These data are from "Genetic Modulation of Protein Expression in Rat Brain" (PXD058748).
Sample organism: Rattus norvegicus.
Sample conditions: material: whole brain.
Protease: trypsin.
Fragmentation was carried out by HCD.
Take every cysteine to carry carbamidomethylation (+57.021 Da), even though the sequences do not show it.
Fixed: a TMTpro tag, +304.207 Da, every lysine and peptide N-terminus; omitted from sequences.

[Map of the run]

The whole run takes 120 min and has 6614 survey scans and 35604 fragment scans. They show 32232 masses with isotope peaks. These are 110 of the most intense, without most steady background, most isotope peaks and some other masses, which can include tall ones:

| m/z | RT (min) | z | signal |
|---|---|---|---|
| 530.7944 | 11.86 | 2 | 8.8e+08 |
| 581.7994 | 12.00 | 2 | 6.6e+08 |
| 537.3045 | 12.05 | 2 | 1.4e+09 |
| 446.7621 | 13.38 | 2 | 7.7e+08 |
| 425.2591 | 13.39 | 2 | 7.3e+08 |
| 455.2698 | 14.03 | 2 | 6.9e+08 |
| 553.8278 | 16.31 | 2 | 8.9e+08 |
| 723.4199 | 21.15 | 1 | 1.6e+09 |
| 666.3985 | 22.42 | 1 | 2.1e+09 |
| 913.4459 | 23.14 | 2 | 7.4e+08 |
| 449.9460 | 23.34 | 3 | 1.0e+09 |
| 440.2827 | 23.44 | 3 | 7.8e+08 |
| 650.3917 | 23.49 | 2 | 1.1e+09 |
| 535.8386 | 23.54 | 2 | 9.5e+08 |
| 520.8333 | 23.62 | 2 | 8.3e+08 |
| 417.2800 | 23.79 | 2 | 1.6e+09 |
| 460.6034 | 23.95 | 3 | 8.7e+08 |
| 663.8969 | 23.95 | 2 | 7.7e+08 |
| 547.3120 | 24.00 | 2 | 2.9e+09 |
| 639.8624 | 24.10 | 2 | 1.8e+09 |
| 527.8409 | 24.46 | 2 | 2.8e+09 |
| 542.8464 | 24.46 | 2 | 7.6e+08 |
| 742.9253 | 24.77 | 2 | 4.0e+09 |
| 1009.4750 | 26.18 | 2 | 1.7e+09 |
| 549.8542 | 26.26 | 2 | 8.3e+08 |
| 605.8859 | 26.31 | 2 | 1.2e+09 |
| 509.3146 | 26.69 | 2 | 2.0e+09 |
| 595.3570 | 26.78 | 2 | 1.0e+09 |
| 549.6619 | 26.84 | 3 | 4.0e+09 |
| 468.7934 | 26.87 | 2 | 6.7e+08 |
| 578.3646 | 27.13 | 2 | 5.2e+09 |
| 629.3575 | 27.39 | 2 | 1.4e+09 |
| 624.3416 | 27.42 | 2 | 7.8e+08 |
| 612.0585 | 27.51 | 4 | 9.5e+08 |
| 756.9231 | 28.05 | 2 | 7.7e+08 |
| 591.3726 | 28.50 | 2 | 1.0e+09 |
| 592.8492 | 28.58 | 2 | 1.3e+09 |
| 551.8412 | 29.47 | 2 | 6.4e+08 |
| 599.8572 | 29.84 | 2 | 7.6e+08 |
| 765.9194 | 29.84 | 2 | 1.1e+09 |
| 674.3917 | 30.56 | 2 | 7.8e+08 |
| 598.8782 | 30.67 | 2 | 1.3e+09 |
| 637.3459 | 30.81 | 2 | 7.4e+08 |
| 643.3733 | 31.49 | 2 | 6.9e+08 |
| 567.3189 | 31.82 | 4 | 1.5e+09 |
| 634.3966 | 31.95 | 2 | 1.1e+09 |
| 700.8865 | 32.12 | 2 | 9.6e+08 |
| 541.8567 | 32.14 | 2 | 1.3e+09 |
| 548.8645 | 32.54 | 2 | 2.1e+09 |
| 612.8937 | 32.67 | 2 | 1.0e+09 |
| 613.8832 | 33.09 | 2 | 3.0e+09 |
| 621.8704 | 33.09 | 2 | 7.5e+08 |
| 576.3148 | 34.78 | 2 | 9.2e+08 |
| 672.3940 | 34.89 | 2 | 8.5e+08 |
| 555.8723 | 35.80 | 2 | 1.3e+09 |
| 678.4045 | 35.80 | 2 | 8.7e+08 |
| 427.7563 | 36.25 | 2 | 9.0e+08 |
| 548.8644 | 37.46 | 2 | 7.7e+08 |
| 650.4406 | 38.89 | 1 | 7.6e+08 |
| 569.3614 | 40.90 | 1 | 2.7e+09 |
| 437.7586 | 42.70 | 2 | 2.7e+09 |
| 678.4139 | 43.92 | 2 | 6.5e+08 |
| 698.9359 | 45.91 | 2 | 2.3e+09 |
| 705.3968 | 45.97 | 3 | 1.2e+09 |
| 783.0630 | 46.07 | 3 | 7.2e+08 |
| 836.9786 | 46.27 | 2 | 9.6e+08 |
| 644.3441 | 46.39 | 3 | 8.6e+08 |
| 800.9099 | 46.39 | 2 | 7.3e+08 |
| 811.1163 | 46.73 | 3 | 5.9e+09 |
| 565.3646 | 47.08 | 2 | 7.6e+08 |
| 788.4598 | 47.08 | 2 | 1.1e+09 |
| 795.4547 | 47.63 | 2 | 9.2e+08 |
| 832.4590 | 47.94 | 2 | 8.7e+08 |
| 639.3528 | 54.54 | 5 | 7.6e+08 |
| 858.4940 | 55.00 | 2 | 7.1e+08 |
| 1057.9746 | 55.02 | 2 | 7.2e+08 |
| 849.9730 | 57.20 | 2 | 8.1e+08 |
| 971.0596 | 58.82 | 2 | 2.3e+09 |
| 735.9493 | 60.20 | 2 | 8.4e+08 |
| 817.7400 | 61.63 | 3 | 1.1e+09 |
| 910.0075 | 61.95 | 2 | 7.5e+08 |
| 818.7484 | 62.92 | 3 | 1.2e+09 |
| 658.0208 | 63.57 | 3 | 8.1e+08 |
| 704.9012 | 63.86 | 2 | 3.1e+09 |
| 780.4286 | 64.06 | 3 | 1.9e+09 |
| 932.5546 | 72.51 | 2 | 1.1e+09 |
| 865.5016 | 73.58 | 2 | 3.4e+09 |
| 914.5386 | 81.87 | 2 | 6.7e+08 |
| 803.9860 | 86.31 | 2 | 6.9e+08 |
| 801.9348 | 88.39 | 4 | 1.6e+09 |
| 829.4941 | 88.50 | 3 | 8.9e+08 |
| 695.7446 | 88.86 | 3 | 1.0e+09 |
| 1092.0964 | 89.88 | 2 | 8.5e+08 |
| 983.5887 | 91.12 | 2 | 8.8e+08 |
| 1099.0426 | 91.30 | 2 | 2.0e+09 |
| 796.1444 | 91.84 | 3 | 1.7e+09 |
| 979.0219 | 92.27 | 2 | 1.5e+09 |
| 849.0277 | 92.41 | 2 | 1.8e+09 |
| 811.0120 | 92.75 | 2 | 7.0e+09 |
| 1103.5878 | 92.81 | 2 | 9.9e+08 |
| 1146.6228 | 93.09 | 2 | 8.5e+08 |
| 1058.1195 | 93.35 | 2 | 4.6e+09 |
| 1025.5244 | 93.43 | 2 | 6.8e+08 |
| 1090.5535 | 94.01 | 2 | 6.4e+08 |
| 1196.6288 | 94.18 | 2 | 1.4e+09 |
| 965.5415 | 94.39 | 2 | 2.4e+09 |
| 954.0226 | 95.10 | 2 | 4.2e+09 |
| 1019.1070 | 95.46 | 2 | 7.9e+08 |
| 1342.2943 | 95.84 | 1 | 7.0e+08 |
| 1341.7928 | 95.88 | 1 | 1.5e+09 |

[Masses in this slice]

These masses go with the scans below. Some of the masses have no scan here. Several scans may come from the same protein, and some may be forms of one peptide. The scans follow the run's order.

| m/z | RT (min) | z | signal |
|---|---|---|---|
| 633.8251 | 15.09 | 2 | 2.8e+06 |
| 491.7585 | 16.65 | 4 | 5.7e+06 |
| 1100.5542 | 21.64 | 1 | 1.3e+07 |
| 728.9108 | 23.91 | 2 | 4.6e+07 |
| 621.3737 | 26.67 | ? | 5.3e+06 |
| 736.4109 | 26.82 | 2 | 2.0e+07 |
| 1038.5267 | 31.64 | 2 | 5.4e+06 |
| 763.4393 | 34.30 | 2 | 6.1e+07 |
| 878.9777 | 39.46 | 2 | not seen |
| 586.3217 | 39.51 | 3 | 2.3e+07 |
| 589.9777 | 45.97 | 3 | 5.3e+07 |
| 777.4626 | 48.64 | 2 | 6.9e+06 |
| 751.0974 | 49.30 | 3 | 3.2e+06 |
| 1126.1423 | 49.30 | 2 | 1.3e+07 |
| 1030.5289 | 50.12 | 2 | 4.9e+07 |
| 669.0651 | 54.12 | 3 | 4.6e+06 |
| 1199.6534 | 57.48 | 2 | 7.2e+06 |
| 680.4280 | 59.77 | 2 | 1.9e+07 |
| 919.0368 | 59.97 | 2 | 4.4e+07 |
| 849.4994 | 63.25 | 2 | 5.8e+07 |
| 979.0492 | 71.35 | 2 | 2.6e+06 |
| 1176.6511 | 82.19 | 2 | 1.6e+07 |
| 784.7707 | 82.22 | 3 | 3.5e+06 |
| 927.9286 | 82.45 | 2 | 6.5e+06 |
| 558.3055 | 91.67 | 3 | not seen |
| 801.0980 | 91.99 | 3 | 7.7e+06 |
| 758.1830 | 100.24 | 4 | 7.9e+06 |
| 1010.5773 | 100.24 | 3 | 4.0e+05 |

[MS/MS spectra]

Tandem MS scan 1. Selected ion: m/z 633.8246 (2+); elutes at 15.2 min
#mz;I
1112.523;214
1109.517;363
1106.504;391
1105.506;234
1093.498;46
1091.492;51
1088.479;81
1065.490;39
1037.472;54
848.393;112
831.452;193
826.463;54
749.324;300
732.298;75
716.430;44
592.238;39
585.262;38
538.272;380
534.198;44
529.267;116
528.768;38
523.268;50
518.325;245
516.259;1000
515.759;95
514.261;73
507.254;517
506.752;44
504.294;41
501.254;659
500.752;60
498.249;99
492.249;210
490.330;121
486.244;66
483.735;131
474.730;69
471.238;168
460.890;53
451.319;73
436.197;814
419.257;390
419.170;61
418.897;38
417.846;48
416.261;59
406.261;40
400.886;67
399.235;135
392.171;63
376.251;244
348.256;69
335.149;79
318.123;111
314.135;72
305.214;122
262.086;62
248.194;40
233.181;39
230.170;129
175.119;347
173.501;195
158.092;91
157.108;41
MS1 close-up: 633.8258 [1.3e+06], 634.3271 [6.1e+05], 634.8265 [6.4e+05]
Suggested sequence: NVPTDTCR
Confidence: secure
From: E3 ubiquitin-protein ligase RNF34 (Rnf34, Q6AYH3)
Peak assignments: 436.197 [y3]; 419.257 [b1]; 175.119 [y1]; 749.324 [y6]; 518.325 [b2]; 831.452 [b5]; 305.214 [whole tag]; 490.330 [a2]; 848.393 [y7]; 318.123 [y2-17]; 158.092 [y1-17]; 335.149 [y2]; 732.298 [y6-17]; 314.135 [int(PTD)]; 419.170 [y3-17]; 534.198 [y4-17]; 716.430 [b4]; 157.108 [y1-18]

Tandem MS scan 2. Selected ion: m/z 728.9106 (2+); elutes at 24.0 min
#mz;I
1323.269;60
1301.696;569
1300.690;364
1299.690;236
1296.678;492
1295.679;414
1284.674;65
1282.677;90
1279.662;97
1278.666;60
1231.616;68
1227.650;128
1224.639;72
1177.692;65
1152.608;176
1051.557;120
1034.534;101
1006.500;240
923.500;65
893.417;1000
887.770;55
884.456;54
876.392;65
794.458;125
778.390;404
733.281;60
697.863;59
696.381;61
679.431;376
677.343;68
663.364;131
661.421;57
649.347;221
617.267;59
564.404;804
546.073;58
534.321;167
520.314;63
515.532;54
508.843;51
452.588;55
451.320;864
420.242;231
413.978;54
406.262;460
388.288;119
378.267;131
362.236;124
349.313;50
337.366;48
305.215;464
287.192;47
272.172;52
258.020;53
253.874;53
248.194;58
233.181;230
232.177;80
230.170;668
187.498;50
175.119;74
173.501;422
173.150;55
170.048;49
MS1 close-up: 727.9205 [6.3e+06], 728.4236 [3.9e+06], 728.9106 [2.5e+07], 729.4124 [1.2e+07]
Suggested sequence: TQEDDLK
Confidence: secure
From: Transmembrane protein 87A (Predicted) (Tmem87a, A6HPI7)
Peak assignments: 893.417 [b5]; 451.320 [y1]; 564.404 [y2]; 305.215 [whole tag]; 406.262 [b1]; 778.390 [b4]; 679.431 [y3]; 1006.500 [b6]; 534.321 [b2]; 663.364 [b3]; 378.267 [a1]; 794.458 [y4]; 1051.557 [y6]; 1034.534 [y6-17]; 876.392 [b5-17]; 923.500 [y5]; 661.421 [y3-18]

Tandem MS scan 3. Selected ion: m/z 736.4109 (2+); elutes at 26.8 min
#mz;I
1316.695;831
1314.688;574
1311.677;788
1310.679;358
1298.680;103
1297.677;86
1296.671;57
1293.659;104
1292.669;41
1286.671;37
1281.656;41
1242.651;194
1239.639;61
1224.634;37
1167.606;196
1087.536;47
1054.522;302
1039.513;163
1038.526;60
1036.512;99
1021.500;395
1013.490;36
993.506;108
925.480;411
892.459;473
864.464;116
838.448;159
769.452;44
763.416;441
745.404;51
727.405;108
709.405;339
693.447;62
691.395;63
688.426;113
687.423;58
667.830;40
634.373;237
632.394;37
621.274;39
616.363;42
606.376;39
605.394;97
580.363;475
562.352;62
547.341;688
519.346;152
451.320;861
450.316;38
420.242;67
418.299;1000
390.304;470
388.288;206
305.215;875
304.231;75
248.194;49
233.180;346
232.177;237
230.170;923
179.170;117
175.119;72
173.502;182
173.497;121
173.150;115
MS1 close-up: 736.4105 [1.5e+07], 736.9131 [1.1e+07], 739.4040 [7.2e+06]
Suggested sequence: LESEEEK
Confidence: secure
From: Zinc finger CCHC domain-containing protein 2 (Zcchc2, Q498S6) (or a close relative)
Peak assignments: 418.299 [b1]; 305.215 [whole tag]; 451.320 [y1]; 547.341 [b2]; 580.363 [y2]; 892.459 [b5]; 390.304 [a1]; 763.416 [b4]; 925.480 [y5]; 1021.500 [b6]; 709.405 [y3]; 1054.522 [y6]; 634.373 [b3]; 838.448 [y4]; 519.346 [a2]; 864.464 [a5]; 993.506 [a6]; 727.405 [prec-18^2]; 1036.512 [y6-18]; 691.395 [y3-18]; 562.352 [y2-18]; 745.404 [b4-18]; 616.363 [b3-18]; 606.376 [a3]

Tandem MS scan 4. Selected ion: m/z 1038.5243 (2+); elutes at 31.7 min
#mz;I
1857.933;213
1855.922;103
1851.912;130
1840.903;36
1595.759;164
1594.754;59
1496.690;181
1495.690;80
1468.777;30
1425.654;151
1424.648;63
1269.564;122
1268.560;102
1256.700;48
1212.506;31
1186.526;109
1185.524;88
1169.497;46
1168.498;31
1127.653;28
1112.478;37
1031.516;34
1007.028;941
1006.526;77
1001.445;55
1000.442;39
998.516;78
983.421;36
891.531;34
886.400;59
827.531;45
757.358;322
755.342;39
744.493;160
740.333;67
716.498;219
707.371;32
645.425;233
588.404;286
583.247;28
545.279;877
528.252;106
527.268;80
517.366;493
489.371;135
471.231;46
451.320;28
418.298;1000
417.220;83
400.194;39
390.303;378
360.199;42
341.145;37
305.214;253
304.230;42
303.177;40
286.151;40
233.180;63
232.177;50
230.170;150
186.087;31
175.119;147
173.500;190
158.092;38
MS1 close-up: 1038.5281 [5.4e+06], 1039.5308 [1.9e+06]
Suggested sequence: LVAGVM(+15.99)GQNEPDQGGQR
Confidence: secure
From: 3-hydroxyacyl-CoA dehydrogenase type-2 (Hsd17b10, O70351)
Peak assignments: 418.298 [b1]; 545.279 [y5]; 517.366 [b2]; 390.303 [a1]; 757.358 [y7]; 588.404 [b3]; 305.214 [whole tag]; 645.425 [b4]; 716.498 [a5]; 744.493 [b5]; 175.119 [y1]; 489.371 [a2]; 1269.564 [y12-64 isotope]; 1186.526 [y11 isotope]; 528.252 [y5-17]; 1268.560 [y12-64]; 1185.524 [y11]; 417.220 [y4]; 1495.690 [y15-64]; 1006.526 [prec-64^2]; 740.333 [y7-17]; 1424.648 [y14-64]; 886.400 [y8]; 1594.754 [y16-64]; 827.531 [b6-64]; 360.199 [y3]; 286.151 [y2-17]; 303.177 [y2]; 400.194 [y4-17]; 1000.442 [y9]; 158.092 [y1-17]; 341.145 [int(NEP)]; 983.421 [y9-17]; 891.531 [b6]; 186.087 [int(GQ)]; 1168.498 [y11-17]; 583.247 [int(PDQGGQ)]

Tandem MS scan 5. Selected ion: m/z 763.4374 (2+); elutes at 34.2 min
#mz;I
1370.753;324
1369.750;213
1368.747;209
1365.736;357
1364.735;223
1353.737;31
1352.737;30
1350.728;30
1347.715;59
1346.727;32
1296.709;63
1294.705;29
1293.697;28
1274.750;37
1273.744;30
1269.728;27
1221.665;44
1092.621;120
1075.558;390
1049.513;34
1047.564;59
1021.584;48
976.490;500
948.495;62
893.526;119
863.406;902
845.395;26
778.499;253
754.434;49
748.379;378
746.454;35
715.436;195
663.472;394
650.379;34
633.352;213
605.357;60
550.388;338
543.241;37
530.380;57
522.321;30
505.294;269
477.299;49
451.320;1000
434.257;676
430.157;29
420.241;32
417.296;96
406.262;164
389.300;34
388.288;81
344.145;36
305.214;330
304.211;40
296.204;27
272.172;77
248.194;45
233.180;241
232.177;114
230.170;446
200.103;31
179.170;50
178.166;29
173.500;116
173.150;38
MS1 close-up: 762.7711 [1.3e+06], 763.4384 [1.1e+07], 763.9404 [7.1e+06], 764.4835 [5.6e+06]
Suggested sequence: EAQDDLVK
Confidence: secure
From: Ezrin (Ezr, P31977)
Peak assignments: 451.320 [y1]; 863.406 [b5]; 434.257 [b1]; 976.490 [b6]; 663.472 [y3]; 1075.558 [b7]; 748.379 [b4]; 550.388 [y2]; 305.214 [whole tag]; 505.294 [b2]; 778.499 [y4]; 633.352 [b3]; 406.262 [a1]; 1092.621 [y7]; 893.526 [y5]; 948.495 [a6]; 605.357 [a3]; 1047.564 [a7]; 477.299 [a2]; 754.434 [prec-18^2]; 1021.584 [y6]; 344.145 [int(DDL)]; 200.103 [int(AQ)]; 430.157 [int(AQDD)]; 845.395 [b5-18]

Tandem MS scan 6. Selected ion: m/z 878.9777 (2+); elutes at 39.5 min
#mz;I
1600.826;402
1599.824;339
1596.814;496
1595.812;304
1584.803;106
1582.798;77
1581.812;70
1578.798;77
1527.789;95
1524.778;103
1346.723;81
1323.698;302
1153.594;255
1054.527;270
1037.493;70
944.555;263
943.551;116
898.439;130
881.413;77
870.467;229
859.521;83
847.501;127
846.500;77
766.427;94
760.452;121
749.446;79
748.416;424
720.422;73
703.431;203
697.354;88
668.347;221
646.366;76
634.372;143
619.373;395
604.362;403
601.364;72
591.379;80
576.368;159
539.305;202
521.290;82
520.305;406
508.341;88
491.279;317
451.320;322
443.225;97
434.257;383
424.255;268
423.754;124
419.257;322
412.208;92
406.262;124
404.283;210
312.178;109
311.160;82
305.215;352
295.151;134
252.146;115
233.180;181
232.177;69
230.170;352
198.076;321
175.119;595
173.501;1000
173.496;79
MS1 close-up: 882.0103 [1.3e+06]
Suggested sequence: EGIVGVTEEQVHR
Confidence: secure
From: Similar to SUN2 (Predicted), isoform CRA_a (Sun2, A6HST7)
Peak assignments: 175.119 [y1]; 604.362 [b3]; 434.257 [b1]; 305.215 [whole tag]; 491.279 [b2]; 1323.698 [y12]; 1054.527 [y9]; 1153.594 [y10]; 870.467 [prec-17^2]; 668.347 [y5]; 703.431 [b4]; 539.305 [y4]; 576.368 [a3]; 295.151 [y2-17]; 898.439 [y7]; 406.262 [a1]; 760.452 [b5]; 312.178 [y2]; 859.521 [b6]; 1346.723 [b10]; 881.413 [y7-17]; 1037.493 [y9-17]

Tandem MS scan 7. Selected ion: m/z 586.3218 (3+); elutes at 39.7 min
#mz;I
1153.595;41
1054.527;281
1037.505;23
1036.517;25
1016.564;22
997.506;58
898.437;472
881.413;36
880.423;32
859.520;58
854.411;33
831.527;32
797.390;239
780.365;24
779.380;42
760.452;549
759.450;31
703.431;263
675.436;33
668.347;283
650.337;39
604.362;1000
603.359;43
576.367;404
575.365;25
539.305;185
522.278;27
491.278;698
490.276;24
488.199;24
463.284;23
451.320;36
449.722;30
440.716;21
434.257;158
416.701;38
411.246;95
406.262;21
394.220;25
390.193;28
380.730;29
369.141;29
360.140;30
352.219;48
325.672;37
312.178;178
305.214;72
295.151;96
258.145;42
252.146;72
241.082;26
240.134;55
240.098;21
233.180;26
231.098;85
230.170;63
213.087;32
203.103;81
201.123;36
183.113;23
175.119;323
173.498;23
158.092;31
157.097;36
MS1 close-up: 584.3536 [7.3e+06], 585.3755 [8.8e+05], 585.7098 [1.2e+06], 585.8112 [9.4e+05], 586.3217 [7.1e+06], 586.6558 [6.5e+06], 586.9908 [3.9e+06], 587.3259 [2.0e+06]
Same neutral mass as scan 6, in a different charge state and at about the same time. Recurring here: that scan's b6, y1, y2, y4, y5, y7, y9 and y10.
Suggested sequence: EGIVGVTEEQVHR
Confidence: secure
From: Similar to SUN2 (Predicted), isoform CRA_a (Sun2, A6HST7)
Peak assignments: 604.362 [b3]; 491.278 [b2]; 760.452 [b5]; 898.437 [y7]; 576.367 [a3]; 175.119 [y1]; 668.347 [y5]; 1054.527 [y9]; 703.431 [b4]; 797.390 [y6]; 539.305 [y4]; 312.178 [y2]; 434.257 [b1]; 295.151 [y2-17]; 411.246 [y3]; 231.098 [int(TE)]; 203.103 [int(TE-28)]; 305.214 [whole tag]; 859.520 [b6]; 997.506 [y8]; 240.134 [int(GVT-18)]; 779.380 [y6-18]; 258.145 [int(GVT)]; 1153.595 [y10]; 650.337 [y5-18]; 325.672 [y5-18^2]; 201.123 [int(VT)]; 157.097 [int(VG)]; 881.413 [y7-17]; 675.436 [a4]; 213.087 [int(TE-18)]; 831.527 [a6]; 880.423 [y7-18]; 158.092 [y1-17]; 449.722 [y7^2]; 360.140 [int(TEE)]; 390.193 [y6-18^2]; 522.278 [y4-17]; 1036.517 [y9-18]; 394.220 [y3-17]; 780.365 [y6-17]; 488.199 [int(TEEQ)]; 1037.505 [y9-17]; 463.284 [a2]; 183.113 [int(VT-18)]; 406.262 [a1]; 440.716 [y7-18^2]

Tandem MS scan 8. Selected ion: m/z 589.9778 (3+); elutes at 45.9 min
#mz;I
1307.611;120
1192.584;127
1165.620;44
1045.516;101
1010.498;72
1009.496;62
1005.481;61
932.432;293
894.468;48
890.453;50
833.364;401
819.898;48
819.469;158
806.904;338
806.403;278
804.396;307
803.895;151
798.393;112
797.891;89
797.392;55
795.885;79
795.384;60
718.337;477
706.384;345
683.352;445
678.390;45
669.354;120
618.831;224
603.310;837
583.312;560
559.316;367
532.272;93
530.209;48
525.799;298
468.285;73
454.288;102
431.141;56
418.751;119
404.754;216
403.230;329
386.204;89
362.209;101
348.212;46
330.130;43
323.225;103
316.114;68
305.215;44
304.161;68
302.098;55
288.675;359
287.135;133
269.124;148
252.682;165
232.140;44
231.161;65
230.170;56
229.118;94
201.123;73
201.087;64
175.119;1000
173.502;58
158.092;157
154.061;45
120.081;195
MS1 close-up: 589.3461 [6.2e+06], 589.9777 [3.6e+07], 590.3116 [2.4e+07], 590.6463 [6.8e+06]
Suggested sequence: RDFLVDDAEVER
Confidence: secure
From: bMERB domain-containing protein 1 (Bmerb1, Q5FVJ5)
Peak assignments: 175.119 [y1]; 603.310 [y5]; 583.312 [b7^2]; 718.337 [y6]; 683.352 [b9^2]; 833.364 [y7]; 559.316 [b2-17]; 288.675 [b2^2]; 706.384 [b3-17]; 403.230 [y3]; 525.799 [b6^2]; 932.432 [y8]; 618.831 [b8^2]; 120.081 [imm. F]; 819.469 [b4-17]; 158.092 [y1-17]; 287.135 [y2-17]; 1192.584 [y10]; 1307.611 [y11]; 418.751 [b4^2]; 362.209 [b3^2]; 1045.516 [y9]; 229.118 [int(EV)]; 532.272 [y4]; 386.204 [y3-17]; 201.123 [int(EV-28)]; 468.285 [b5^2]; 304.161 [y2]; 316.114 [int(DAE)]; 231.161 [b1^2]; 201.087 [int(AE)]; 431.141 [int(DDAE)]; 302.098 [int(DDA)]; 305.215 [whole tag]; 1165.620 [b7]; 330.130 [int(VDD)]

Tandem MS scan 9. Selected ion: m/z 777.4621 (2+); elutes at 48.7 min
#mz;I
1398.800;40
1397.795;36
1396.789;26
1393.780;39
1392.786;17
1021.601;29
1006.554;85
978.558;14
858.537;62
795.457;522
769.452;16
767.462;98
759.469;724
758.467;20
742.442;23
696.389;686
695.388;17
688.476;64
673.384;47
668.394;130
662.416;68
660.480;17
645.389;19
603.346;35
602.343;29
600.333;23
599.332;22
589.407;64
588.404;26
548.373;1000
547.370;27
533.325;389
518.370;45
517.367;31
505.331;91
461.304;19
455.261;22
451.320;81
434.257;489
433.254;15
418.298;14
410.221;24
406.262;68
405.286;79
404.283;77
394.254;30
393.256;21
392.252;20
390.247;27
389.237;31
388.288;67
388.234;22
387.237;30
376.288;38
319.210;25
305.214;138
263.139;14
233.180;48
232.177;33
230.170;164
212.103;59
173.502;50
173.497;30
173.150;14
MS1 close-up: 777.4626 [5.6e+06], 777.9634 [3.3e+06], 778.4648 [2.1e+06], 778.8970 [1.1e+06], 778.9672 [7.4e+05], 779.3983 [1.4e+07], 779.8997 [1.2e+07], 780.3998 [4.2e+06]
Suggested sequence: EVYVPNPK
Confidence: secure
From: Large ribosomal subunit protein bL27m (Mrpl27, A6HI62)
Peak assignments: 548.373 [y2]; 759.469 [y4]; 696.389 [b3]; 795.457 [b4]; 434.257 [b1]; 533.325 [b2]; 305.214 [whole tag]; 668.394 [a3]; 767.462 [a4]; 505.331 [a2]; 1006.554 [b6]; 451.320 [y1]; 406.262 [a1]; 662.416 [y3]; 858.537 [y5]; 212.103 [int(PN)]; 1021.601 [y6]; 742.442 [y4-17]; 645.389 [y3-17]; 978.558 [a6]; 263.139 [int(VY)]

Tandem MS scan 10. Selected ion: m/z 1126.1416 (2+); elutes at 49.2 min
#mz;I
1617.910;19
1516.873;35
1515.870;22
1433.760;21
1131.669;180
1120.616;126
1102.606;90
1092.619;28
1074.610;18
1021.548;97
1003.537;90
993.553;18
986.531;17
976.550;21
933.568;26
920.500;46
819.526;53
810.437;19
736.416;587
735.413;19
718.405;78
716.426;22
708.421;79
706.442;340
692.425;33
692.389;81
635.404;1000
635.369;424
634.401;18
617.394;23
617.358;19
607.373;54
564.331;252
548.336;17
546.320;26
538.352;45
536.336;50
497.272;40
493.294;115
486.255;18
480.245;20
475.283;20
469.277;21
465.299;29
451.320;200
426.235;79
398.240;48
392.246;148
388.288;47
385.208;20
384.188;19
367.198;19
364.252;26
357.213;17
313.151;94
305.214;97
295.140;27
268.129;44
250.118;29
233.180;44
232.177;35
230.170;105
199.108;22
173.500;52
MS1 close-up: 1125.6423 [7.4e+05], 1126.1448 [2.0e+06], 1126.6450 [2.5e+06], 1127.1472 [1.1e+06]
Suggested sequence: STAATPSTVPTNIAPSK
Confidence: secure
From: Mitochondrial antiviral-signaling protein (Mavs, Q66HG9)
Peak assignments: 635.404 [y3]; 736.416 [b5]; 635.369 [b4]; 706.442 [y4]; 564.331 [b3]; 451.320 [y1]; 1131.669 [y8]; 392.246 [b1]; 1120.616 [b9]; 493.294 [b2]; 1021.548 [b8]; 305.214 [whole tag]; 313.151 [int(PTN)]; 1102.606 [b9-18]; 1003.537 [b8-18]; 708.421 [a5]; 426.235 [int(PTNI)]; 718.405 [b5-18]; 607.373 [a4]; 819.526 [y5]; 536.336 [a3]; 920.500 [b7]; 538.352 [y2]; 497.272 [int(PTNIA)]; 1516.873 [y12 isotope]; 465.299 [a2]; 1092.619 [a9]; 295.140 [int(PTN-18)]; 364.252 [a1]; 933.568 [y6]; 546.320 [b3-18]; 617.394 [y3-18]; 199.108 [int(TP)]; 1515.870 [y12]; 475.283 [b2-18]; 385.208 [int(PSTV)]; 617.358 [b4-18]; 993.553 [a8]

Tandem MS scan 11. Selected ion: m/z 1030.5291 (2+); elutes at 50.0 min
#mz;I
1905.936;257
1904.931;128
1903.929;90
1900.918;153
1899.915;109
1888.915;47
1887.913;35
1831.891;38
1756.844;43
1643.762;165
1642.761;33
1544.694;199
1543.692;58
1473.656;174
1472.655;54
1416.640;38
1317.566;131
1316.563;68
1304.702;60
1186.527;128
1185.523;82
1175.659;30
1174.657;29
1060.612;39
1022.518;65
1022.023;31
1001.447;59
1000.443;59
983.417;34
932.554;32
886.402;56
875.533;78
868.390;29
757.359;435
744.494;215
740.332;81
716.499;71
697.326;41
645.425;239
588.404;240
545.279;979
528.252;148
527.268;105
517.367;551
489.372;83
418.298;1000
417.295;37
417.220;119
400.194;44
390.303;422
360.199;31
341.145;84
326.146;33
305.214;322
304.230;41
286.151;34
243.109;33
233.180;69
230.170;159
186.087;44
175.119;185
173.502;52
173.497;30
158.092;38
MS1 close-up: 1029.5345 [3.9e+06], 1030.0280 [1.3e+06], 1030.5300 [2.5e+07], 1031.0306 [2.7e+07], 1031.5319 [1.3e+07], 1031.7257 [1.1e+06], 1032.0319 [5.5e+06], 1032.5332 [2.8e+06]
Against scan 4, the neutral mass is about 15.99 Da lighter. The peaks in common include scan 4's y1, y3, y4, y5, y7, y8, y9 and y11. Moved by the same mass: that scan's b6 to 875.533.
Suggested sequence: LVAGVMGQNEPDQGGQR
Confidence: secure
From: 3-hydroxyacyl-CoA dehydrogenase type-2 (Hsd17b10, O70351)
Peak assignments: 418.298 [b1]; 545.279 [y5]; 517.367 [b2]; 757.359 [y7]; 390.303 [a1]; 305.214 [whole tag]; 588.404 [b3]; 645.425 [b4]; 744.494 [b5]; 175.119 [y1]; 528.252 [y5-17]; 417.220 [y4]; 341.145 [int(NEP)]; 489.372 [a2]; 1185.523 [y11]; 740.332 [y7-17]; 875.533 [b6]; 716.499 [a5]; 1316.563 [y12]; 1022.518 [prec-17^2 isotope]; 1000.443 [y9]; 1001.447 [y9 isotope]; 1543.692 [y15]; 886.402 [y8]; 1472.655 [y14]; 186.087 [int(GQ)]; 400.194 [y4-17]; 1060.612 [b8]; 158.092 [y1-17]; 983.417 [y9-17]; 286.151 [y2-17]; 243.109 [int(QN)]; 1642.761 [y16]; 932.554 [b7]; 360.199 [y3]; 1022.023 [prec-17^2]; 1175.659 [b9 isotope]; 868.390 [y8-18]; 1174.657 [b9]

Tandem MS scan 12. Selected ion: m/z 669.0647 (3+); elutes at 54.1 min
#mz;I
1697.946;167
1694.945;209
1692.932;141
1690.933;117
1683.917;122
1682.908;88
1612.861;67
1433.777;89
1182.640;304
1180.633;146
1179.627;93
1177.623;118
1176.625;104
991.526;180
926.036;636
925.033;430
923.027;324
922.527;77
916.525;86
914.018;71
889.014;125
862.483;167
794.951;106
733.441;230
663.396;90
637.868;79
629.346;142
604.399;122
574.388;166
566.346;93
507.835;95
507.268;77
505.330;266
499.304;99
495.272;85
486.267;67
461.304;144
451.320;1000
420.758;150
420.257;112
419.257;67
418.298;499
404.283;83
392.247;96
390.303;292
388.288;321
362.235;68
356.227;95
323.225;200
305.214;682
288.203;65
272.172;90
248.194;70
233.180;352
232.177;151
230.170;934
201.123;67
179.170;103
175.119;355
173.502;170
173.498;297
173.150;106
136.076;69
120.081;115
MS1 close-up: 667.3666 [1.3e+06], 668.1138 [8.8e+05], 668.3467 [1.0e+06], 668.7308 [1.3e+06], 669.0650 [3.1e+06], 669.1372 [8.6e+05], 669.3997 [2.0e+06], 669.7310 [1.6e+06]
Suggested sequence: LSVEEEMKK
Confidence: secure
From: Potassium channel tetramerization domain containing 8 (Kctd8, A0ABK0LAW4)
Peak assignments: 451.320 [y1]; 305.214 [whole tag]; 418.298 [b1]; 390.303 [a1]; 505.330 [b2]; 733.441 [b4]; 991.526 [b6]; 862.483 [b5]; 604.399 [b3]; 507.835 [y3^2]; 663.396 [prec-17^3]

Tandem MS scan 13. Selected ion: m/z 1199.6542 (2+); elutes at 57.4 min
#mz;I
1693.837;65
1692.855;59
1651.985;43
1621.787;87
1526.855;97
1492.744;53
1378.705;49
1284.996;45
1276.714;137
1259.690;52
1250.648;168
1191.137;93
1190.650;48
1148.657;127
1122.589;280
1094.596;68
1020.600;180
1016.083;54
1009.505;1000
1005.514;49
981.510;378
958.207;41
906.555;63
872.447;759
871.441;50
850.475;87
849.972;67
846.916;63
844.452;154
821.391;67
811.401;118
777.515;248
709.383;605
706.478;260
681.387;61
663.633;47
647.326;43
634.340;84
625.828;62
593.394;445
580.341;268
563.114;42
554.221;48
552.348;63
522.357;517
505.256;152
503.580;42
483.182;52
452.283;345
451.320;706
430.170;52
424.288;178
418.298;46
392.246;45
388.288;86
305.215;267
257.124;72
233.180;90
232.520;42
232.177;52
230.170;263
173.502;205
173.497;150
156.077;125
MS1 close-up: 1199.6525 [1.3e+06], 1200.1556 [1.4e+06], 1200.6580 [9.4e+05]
Suggested sequence: FQEYHIQQNEALAAK
Confidence: secure
From: Mitochondrial import inner membrane translocase subunit Tim9 (Timm9, Q9WV97)
Peak assignments: 1009.505 [b5]; 872.447 [b4]; 451.320 [y1]; 709.383 [b3]; 522.357 [y2]; 593.394 [y3]; 981.510 [a5]; 452.283 [b1]; 1122.589 [b6]; 580.341 [b2]; 305.215 [whole tag]; 706.478 [y4]; 777.515 [y5]; 1020.600 [y7]; 424.288 [a1]; 1250.648 [b7]; 844.452 [a4]; 1276.714 [y9]; 1148.657 [y8]; 811.401 [b10^2]; 1526.855 [y11]; 1191.137 [prec-17^2]; 1621.787 [b10]; 257.124 [int(QQ)]; 1094.596 [a6]; 846.916 [b11^2]; 906.555 [y6]; 552.348 [a2]; 625.828 [b7^2]; 681.387 [a3]; 1492.744 [b9]; 430.170 [int(EYH)]; 1259.690 [y9-17]; 1378.705 [b8]; 1190.650 [prec-18^2]

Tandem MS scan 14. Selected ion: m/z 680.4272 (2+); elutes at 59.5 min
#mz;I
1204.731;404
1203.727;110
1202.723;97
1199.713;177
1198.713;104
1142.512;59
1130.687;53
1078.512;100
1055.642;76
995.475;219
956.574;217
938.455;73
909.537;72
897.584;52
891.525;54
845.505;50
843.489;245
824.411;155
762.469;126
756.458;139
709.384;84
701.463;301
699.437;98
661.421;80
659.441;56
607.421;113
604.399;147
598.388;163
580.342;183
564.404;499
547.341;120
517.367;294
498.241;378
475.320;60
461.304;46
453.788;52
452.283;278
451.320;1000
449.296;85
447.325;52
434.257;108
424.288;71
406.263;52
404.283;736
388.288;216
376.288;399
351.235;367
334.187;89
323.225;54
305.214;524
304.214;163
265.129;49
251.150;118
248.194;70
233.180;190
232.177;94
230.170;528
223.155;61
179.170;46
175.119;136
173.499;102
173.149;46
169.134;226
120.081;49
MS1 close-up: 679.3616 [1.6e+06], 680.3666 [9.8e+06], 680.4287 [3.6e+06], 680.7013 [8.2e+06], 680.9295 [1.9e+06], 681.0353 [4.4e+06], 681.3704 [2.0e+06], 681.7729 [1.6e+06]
Suggested sequence: VLSGTFK
Confidence: secure
From: Ethylmalonyl-CoA decarboxylase (Echdc1, Q6AYG5)
Peak assignments: 451.320 [y1]; 404.283 [b1]; 305.214 [whole tag]; 376.288 [a1]; 517.367 [b2]; 843.489 [y5]; 956.574 [y6]; 598.388 [y2]; 604.399 [b3]; 756.458 [y4]; 762.469 [b5]; 699.437 [y3]; 661.421 [b4]; 909.537 [b6]; 891.525 [b6-18]; 120.081 [imm. F]

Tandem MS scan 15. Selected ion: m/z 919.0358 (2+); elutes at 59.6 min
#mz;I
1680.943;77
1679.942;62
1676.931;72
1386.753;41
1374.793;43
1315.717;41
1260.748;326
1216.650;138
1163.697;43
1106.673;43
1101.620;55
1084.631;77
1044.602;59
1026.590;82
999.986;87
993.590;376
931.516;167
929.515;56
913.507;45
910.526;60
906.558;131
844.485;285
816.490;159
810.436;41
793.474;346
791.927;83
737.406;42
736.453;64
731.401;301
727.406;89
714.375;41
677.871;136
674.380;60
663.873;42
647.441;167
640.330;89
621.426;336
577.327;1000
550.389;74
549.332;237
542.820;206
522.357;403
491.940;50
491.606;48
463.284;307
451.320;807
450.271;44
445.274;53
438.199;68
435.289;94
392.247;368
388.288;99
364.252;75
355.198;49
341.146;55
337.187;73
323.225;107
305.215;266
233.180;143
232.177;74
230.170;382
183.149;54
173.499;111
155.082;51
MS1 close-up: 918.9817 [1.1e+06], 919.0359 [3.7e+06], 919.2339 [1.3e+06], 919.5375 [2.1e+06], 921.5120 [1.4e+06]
Suggested sequence: SANPGISIGDVAK
Confidence: secure
From: High mobility group box 3 like 1 (Hmgb3, A0A0G2JVF5)
Peak assignments: 577.327 [b3]; 451.320 [y1]; 522.357 [y2]; 993.590 [y7]; 392.247 [b1]; 793.474 [y5]; 621.426 [y3]; 1260.748 [y10]; 463.284 [b2]; 731.401 [b5]; 844.485 [b6]; 305.215 [whole tag]; 549.332 [a3]; 931.516 [b7]; 816.490 [a6]; 1216.650 [b10]; 906.558 [y6]; 435.289 [a2]; 1026.590 [b8-18]; 364.252 [a1]; 736.453 [y4]; 674.380 [b4]; 910.526 [prec-17^2]; 1044.602 [b8]; 1101.620 [b9]; 445.274 [b2-18]; 155.082 [int(PG)]; 355.198 [int(PGIS)]; 913.507 [b7-18]; 1374.793 [y11]; 1106.673 [y8]; 1163.697 [y9]; 714.375 [b5-17]; 1315.717 [b11]; 1386.753 [b12]

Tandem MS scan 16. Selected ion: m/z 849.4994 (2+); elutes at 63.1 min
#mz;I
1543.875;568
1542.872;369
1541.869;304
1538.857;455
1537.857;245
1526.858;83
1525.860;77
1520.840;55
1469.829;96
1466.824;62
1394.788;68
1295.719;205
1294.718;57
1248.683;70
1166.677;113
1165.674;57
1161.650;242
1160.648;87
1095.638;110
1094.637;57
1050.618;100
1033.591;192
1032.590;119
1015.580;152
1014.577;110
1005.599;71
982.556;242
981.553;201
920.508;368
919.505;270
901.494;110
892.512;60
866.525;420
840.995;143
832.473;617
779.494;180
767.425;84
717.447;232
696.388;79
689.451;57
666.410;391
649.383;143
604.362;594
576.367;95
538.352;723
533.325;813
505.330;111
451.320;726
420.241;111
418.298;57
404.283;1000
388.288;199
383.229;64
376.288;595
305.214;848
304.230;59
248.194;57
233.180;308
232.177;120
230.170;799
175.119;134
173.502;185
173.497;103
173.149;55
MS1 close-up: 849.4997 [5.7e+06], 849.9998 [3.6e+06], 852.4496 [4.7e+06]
Suggested sequence: VEALDSLQSK
Confidence: secure
From: Mitofusin-2 (Mfn2, Q8R500)
Peak assignments: 404.283 [b1]; 305.214 [whole tag]; 533.325 [b2]; 451.320 [y1]; 538.352 [y2]; 832.473 [b5]; 376.288 [a1]; 604.362 [b3]; 866.525 [y5]; 666.410 [y3]; 919.505 [b6]; 982.556 [y6 isotope]; 717.447 [b4]; 981.553 [y6]; 779.494 [y4]; 649.383 [y3-17]; 1032.590 [b7]; 505.330 [a2]; 901.494 [b6-18]; 1014.577 [b7-18]; 576.367 [a3]; 1160.648 [b8]; 1165.674 [y8]; 1294.718 [y9]; 1094.637 [y7]; 689.451 [a4]

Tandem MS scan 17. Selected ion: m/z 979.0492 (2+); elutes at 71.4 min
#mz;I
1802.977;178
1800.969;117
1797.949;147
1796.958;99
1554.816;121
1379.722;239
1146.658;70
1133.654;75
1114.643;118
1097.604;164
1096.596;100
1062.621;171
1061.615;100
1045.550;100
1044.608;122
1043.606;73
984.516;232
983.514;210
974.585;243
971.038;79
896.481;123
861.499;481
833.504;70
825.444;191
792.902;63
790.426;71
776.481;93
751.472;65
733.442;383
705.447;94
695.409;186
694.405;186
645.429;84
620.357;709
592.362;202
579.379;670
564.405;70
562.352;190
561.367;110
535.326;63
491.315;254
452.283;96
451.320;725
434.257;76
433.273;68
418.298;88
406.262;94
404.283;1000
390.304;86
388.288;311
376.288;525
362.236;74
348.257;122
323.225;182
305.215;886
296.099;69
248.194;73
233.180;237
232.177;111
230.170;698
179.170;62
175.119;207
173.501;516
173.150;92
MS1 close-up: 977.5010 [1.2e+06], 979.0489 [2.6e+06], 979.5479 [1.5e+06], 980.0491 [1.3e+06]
Suggested sequence: VSELQLSAMDQK
Confidence: secure
From: Mitotic arrest deficient 1 like 1 (Mad1l1, A0A8I6A596)
Peak assignments: 404.283 [b1]; 305.215 [whole tag]; 451.320 [y1]; 620.357 [b3]; 579.379 [y2]; 376.288 [a1]; 861.499 [b5]; 733.442 [b4]; 491.315 [b2]; 974.585 [b6]; 984.516 [y6 isotope]; 983.514 [y6]; 592.362 [a3]; 825.444 [y4]; 562.352 [y2-17]; 694.405 [y3]; 896.481 [y5]; 1114.643 [b8-18]; 561.367 [y2-18]; 1061.615 [b7]; 1096.596 [y7]; 705.447 [a4]; 1043.606 [b7-18]; 833.504 [a5]

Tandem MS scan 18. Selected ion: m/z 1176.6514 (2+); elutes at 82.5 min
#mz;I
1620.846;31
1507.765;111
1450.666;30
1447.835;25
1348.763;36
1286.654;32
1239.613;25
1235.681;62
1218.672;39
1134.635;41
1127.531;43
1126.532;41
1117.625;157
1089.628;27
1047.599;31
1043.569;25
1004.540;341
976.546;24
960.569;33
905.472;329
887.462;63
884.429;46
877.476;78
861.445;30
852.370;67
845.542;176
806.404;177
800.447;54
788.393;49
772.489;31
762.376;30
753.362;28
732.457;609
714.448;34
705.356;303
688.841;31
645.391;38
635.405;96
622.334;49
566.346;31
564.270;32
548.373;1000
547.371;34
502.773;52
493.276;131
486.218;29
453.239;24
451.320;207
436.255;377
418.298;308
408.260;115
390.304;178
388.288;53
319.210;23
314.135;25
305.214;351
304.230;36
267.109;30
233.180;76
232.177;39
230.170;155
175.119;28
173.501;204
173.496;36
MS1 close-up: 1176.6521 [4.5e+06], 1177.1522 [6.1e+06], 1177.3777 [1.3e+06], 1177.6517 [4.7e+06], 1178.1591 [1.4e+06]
Suggested sequence: MGPDTVVITSSDLPSPK
Confidence: secure
From: Pyridoxal kinase (Pdxk, O35331)
Peak assignments: 548.373 [y2]; 732.457 [y4]; 436.255 [b1]; 305.214 [whole tag]; 1004.540 [b7]; 905.472 [b6]; 705.356 [b4]; 451.320 [y1]; 806.404 [b5]; 845.542 [y5]; 1117.625 [b8]; 493.276 [b2]; 408.260 [a1]; 1507.765 [b12]; 635.405 [y3]; 877.476 [a6]; 887.462 [b6-18]; 1235.681 [y9]; 788.393 [b5-18]; 1134.635 [y8]; 1218.672 [b9]; 1348.763 [y10]; 714.448 [y4-18]; 960.569 [y6]; 1047.599 [y7]; 1620.846 [b13]; 1089.628 [a8]; 1447.835 [y11]; 314.135 [int(PDT)]; 976.546 [a7]

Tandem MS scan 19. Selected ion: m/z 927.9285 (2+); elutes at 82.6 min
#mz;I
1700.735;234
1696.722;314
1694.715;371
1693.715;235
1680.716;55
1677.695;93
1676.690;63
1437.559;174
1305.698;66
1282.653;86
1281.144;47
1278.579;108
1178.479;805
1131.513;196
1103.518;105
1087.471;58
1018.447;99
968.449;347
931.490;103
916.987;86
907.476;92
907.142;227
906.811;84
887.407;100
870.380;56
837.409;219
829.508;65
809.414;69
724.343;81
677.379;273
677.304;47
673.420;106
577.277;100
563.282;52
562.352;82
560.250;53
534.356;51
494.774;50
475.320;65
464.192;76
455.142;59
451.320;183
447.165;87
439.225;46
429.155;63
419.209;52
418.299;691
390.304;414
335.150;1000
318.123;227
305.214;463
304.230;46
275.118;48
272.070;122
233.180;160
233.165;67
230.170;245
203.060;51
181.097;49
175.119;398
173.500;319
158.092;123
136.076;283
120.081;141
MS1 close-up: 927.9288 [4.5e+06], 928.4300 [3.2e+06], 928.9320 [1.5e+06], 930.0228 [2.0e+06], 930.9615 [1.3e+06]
Suggested sequence: LGSDCMYFLECR
Confidence: secure
From: E3 ubiquitin-protein ligase RNF14 (Rnf14, A6J3G1)
Peak assignments: 335.150 [y2]; 1178.479 [y8]; 418.299 [b1]; 305.214 [whole tag]; 390.304 [a1]; 175.119 [y1]; 968.449 [b6]; 136.076 [imm. Y]; 677.379 [b4]; 318.123 [y2-17]; 837.409 [b5]; 1131.513 [b7]; 1437.559 [y11]; 120.081 [imm. F]; 158.092 [y1-17]; 1278.579 [b8]; 1103.518 [a7]; 887.407 [y6]; 577.277 [y4]; 1018.447 [y7]; 447.165 [y3-17]; 562.352 [b3]; 724.343 [y5]; 464.192 [y3]; 809.414 [a5]; 475.320 [b2]; 455.142 [int(CMY)]; 870.380 [y6-17]; 560.250 [y4-17]; 534.356 [a3]

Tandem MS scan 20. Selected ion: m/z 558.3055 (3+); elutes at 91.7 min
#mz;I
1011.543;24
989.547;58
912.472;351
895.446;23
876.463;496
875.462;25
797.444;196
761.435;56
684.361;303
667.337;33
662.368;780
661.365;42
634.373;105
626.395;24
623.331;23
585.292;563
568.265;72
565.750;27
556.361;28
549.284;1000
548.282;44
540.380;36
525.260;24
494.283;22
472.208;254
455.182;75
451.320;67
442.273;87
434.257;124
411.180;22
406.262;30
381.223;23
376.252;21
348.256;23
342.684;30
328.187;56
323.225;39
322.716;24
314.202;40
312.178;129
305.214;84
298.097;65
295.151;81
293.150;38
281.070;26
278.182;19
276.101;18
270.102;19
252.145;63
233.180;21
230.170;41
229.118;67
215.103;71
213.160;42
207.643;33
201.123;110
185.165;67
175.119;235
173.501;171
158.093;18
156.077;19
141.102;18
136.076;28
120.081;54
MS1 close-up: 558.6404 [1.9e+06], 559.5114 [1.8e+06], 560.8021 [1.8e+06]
Suggested sequence: EDLVDLVLCHR
Confidence: secure
From: E3 ubiquitin-protein ligase RNF34 (Rnf34, Q6AYH3)
Peak assignments: 549.284 [b2]; 662.368 [b3]; 585.292 [y4]; 876.463 [b5]; 912.472 [y7]; 684.361 [y5]; 472.208 [y3]; 175.119 [y1]; 797.444 [y6]; 312.178 [y2]; 434.257 [b1]; 201.123 [int(DL-28)]; 634.373 [a3]; 305.214 [whole tag]; 295.151 [y2-17]; 455.182 [y3-17]; 568.265 [y4-17]; 215.103 [int(VD)]; 229.118 [int(DL)]; 185.165 [int(LV-28)]; 298.097 [int(CH)]; 989.547 [b6]; 328.187 [int(DLV)]; 761.435 [b4]; 213.160 [int(LV)]; 293.150 [y4^2]; 667.337 [y5-17]; 406.262 [a1]; 342.684 [y5^2]; 1011.543 [y8]; 895.446 [y7-17]; 411.180 [int(LCH)]; 270.102 [int(CH-28)]; 158.093 [y1-17]

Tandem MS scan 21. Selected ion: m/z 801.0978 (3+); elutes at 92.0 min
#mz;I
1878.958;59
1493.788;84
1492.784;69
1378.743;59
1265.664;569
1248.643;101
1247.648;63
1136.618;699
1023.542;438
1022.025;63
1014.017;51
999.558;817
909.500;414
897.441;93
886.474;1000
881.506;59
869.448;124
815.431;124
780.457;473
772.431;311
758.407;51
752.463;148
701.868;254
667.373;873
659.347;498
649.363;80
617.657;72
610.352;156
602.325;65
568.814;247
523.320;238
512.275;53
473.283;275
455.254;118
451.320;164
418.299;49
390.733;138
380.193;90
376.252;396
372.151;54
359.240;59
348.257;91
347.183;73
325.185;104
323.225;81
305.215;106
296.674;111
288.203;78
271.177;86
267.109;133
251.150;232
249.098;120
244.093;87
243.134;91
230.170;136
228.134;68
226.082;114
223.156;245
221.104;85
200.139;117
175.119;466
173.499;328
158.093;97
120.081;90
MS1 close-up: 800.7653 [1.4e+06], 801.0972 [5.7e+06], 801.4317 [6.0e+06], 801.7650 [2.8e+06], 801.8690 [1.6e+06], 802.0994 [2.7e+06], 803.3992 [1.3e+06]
Suggested sequence: AFSGLENLEHLNLGENAIR
Confidence: secure
From: Leucine-rich repeats and immunoglobulin-like domains 1 (Lrig1, M0RB60)
Peak assignments: 886.474 [y8]; 667.373 [b4]; 999.558 [y9]; 1136.618 [b8]; 1265.664 [b9]; 659.347 [y6]; 780.457 [b5]; 175.119 [y1]; 1023.542 [b7]; 909.500 [b6]; 376.252 [b1]; 772.431 [y7]; 473.283 [y4]; 701.868 [b10^2]; 568.814 [y10^2]; 223.156 [int(HL-28)]; 523.320 [b2]; 251.150 [int(HL)]; 610.352 [b3]; 752.463 [a5]; 267.109 [int(EH)]; 815.431 [b12^2]; 869.448 [y8-17]; 249.098 [int(EH-18)]; 200.139 [int(NL-28)]; 226.082 [int(EN-18)]; 305.215 [whole tag]; 1248.643 [b9-17]; 158.093 [y1-17]; 348.257 [a1]; 243.134 [int(LE)]; 120.081 [imm. F]; 380.193 [int(LEH)]; 244.093 [int(EN)]; 271.177 [y2-17]; 1493.788 [y13 isotope]; 649.363 [b4-18]; 288.203 [y2]; 1492.784 [y13]; 228.134 [int(NL)]; 602.325 [y5]; 1022.025 [b16^2]; 1247.648 [b9-18]; 881.506 [a6]; 1878.958 [y17]; 359.240 [y3]; 1378.743 [y12]; 372.151 [int(GENA)]; 758.407 [b11^2]

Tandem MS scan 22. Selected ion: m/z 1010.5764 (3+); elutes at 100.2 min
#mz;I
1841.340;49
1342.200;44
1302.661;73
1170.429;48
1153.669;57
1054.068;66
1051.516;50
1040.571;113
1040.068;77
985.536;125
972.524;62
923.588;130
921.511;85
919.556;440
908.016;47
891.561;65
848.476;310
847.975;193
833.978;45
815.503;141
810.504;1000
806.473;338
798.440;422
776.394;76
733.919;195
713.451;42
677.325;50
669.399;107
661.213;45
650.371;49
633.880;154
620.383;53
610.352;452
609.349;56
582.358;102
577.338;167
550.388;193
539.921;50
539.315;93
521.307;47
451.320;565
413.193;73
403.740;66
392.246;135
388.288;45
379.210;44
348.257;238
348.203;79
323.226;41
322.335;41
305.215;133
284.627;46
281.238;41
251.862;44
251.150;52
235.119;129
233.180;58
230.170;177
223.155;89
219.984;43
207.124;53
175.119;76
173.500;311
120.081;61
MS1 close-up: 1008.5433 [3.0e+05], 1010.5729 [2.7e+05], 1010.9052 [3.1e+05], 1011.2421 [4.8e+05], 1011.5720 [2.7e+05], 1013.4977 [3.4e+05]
Suggested sequence: SFAPVLPHLAEEVFQHIPYVK
Confidence: secure
From: Isoleucine--tRNA ligase, mitochondrial (Iars2, A0A0G2K261)
Peak assignments: 810.504 [y4]; 451.320 [y1]; 610.352 [b3]; 919.556 [b6]; 798.440 [b12^2]; 806.473 [b5]; 848.476 [b13^2 isotope]; 733.919 [b11^2]; 847.975 [b13^2]; 550.388 [y2]; 577.338 [b8^2]; 633.880 [b9^2]; 392.246 [b1]; 305.215 [whole tag]; 923.588 [y5]; 235.119 [int(PH)]; 985.536 [b15^2]; 669.399 [b10^2]; 582.358 [a3]; 539.315 [b2]; 223.155 [int(HL-28)]; 921.511 [b14^2]; 348.203 [int(LPH)]; 413.193 [int(FQH)]; 1054.068 [b16^2]; 891.561 [a6]; 120.081 [imm. F]; 1153.669 [b8]; 207.124 [int(PH-28)]; 251.150 [int(HL)]; 677.325 [int(PHLAEE)]; 521.307 [b2-18]; 379.210 [int(QHI)]; 713.451 [y3]

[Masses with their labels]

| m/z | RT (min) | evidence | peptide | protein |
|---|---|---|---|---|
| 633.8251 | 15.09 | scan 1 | NVPTDTCR | Rnf34 |
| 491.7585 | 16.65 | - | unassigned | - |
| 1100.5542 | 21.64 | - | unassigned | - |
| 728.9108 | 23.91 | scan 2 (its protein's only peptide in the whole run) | TQEDDLK | Tmem87a (rests on one peptide) |
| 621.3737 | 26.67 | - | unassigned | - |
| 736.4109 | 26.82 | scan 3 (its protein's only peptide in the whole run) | LESEEEK | Zcchc2 (or a close relative) (rests on one peptide) |
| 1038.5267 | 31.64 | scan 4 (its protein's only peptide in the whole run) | LVAGVM(+15.99)GQNEPDQGGQR | Hsd17b10 (rests on one peptide) |
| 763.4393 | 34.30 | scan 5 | EAQDDLVK | Ezr |
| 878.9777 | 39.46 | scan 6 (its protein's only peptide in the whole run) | EGIVGVTEEQVHR | Sun2 (rests on one peptide) |
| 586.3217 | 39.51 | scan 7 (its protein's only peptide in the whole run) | EGIVGVTEEQVHR | Sun2 (rests on one peptide) |
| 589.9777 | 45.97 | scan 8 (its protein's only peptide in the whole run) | RDFLVDDAEVER | Bmerb1 (rests on one peptide) |
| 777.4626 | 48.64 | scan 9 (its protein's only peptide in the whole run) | EVYVPNPK | Mrpl27 (rests on one peptide) |
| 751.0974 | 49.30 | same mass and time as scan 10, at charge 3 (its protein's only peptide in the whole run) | STAATPSTVPTNIAPSK | Mavs (rests on one peptide) |
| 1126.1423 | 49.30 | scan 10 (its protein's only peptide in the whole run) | STAATPSTVPTNIAPSK | Mavs (rests on one peptide) |
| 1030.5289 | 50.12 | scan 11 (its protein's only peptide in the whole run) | LVAGVMGQNEPDQGGQR | Hsd17b10 (rests on one peptide) |
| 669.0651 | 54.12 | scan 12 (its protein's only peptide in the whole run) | LSVEEEMKK | Kctd8 (rests on one peptide) |
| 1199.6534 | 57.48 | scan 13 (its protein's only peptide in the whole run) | FQEYHIQQNEALAAK | Timm9 (rests on one peptide) |
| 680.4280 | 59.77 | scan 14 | VLSGTFK | Echdc1 |
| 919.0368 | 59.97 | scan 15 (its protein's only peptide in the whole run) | SANPGISIGDVAK | Hmgb3 (rests on one peptide) |
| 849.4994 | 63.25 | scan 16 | VEALDSLQSK | Mfn2 |
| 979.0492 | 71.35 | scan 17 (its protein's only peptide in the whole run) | VSELQLSAMDQK | Mad1l1 (rests on one peptide) |
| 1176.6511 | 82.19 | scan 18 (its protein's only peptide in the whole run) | MGPDTVVITSSDLPSPK | Pdxk (rests on one peptide) |
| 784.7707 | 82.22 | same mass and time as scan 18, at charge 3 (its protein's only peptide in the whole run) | MGPDTVVITSSDLPSPK | Pdxk (rests on one peptide) |
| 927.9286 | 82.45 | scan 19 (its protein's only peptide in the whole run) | LGSDCMYFLECR | Rnf14 (rests on one peptide) |
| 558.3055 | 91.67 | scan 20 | EDLVDLVLCHR | Rnf34 |
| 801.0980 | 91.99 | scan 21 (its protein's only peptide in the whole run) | AFSGLENLEHLNLGENAIR | Lrig1 (rests on one peptide) |
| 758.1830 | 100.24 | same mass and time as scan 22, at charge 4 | SFAPVLPHLAEEVFQHIPYVK | Iars2 |
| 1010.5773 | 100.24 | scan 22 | SFAPVLPHLAEEVFQHIPYVK | Iars2 |

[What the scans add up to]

- Scans 1 and 20: 2 peptides of E3 ubiquitin-protein ligase RNF34 (Rnf34, Q6AYH3). These scans cover residues 131-138 and 141-151 of its 381 residues.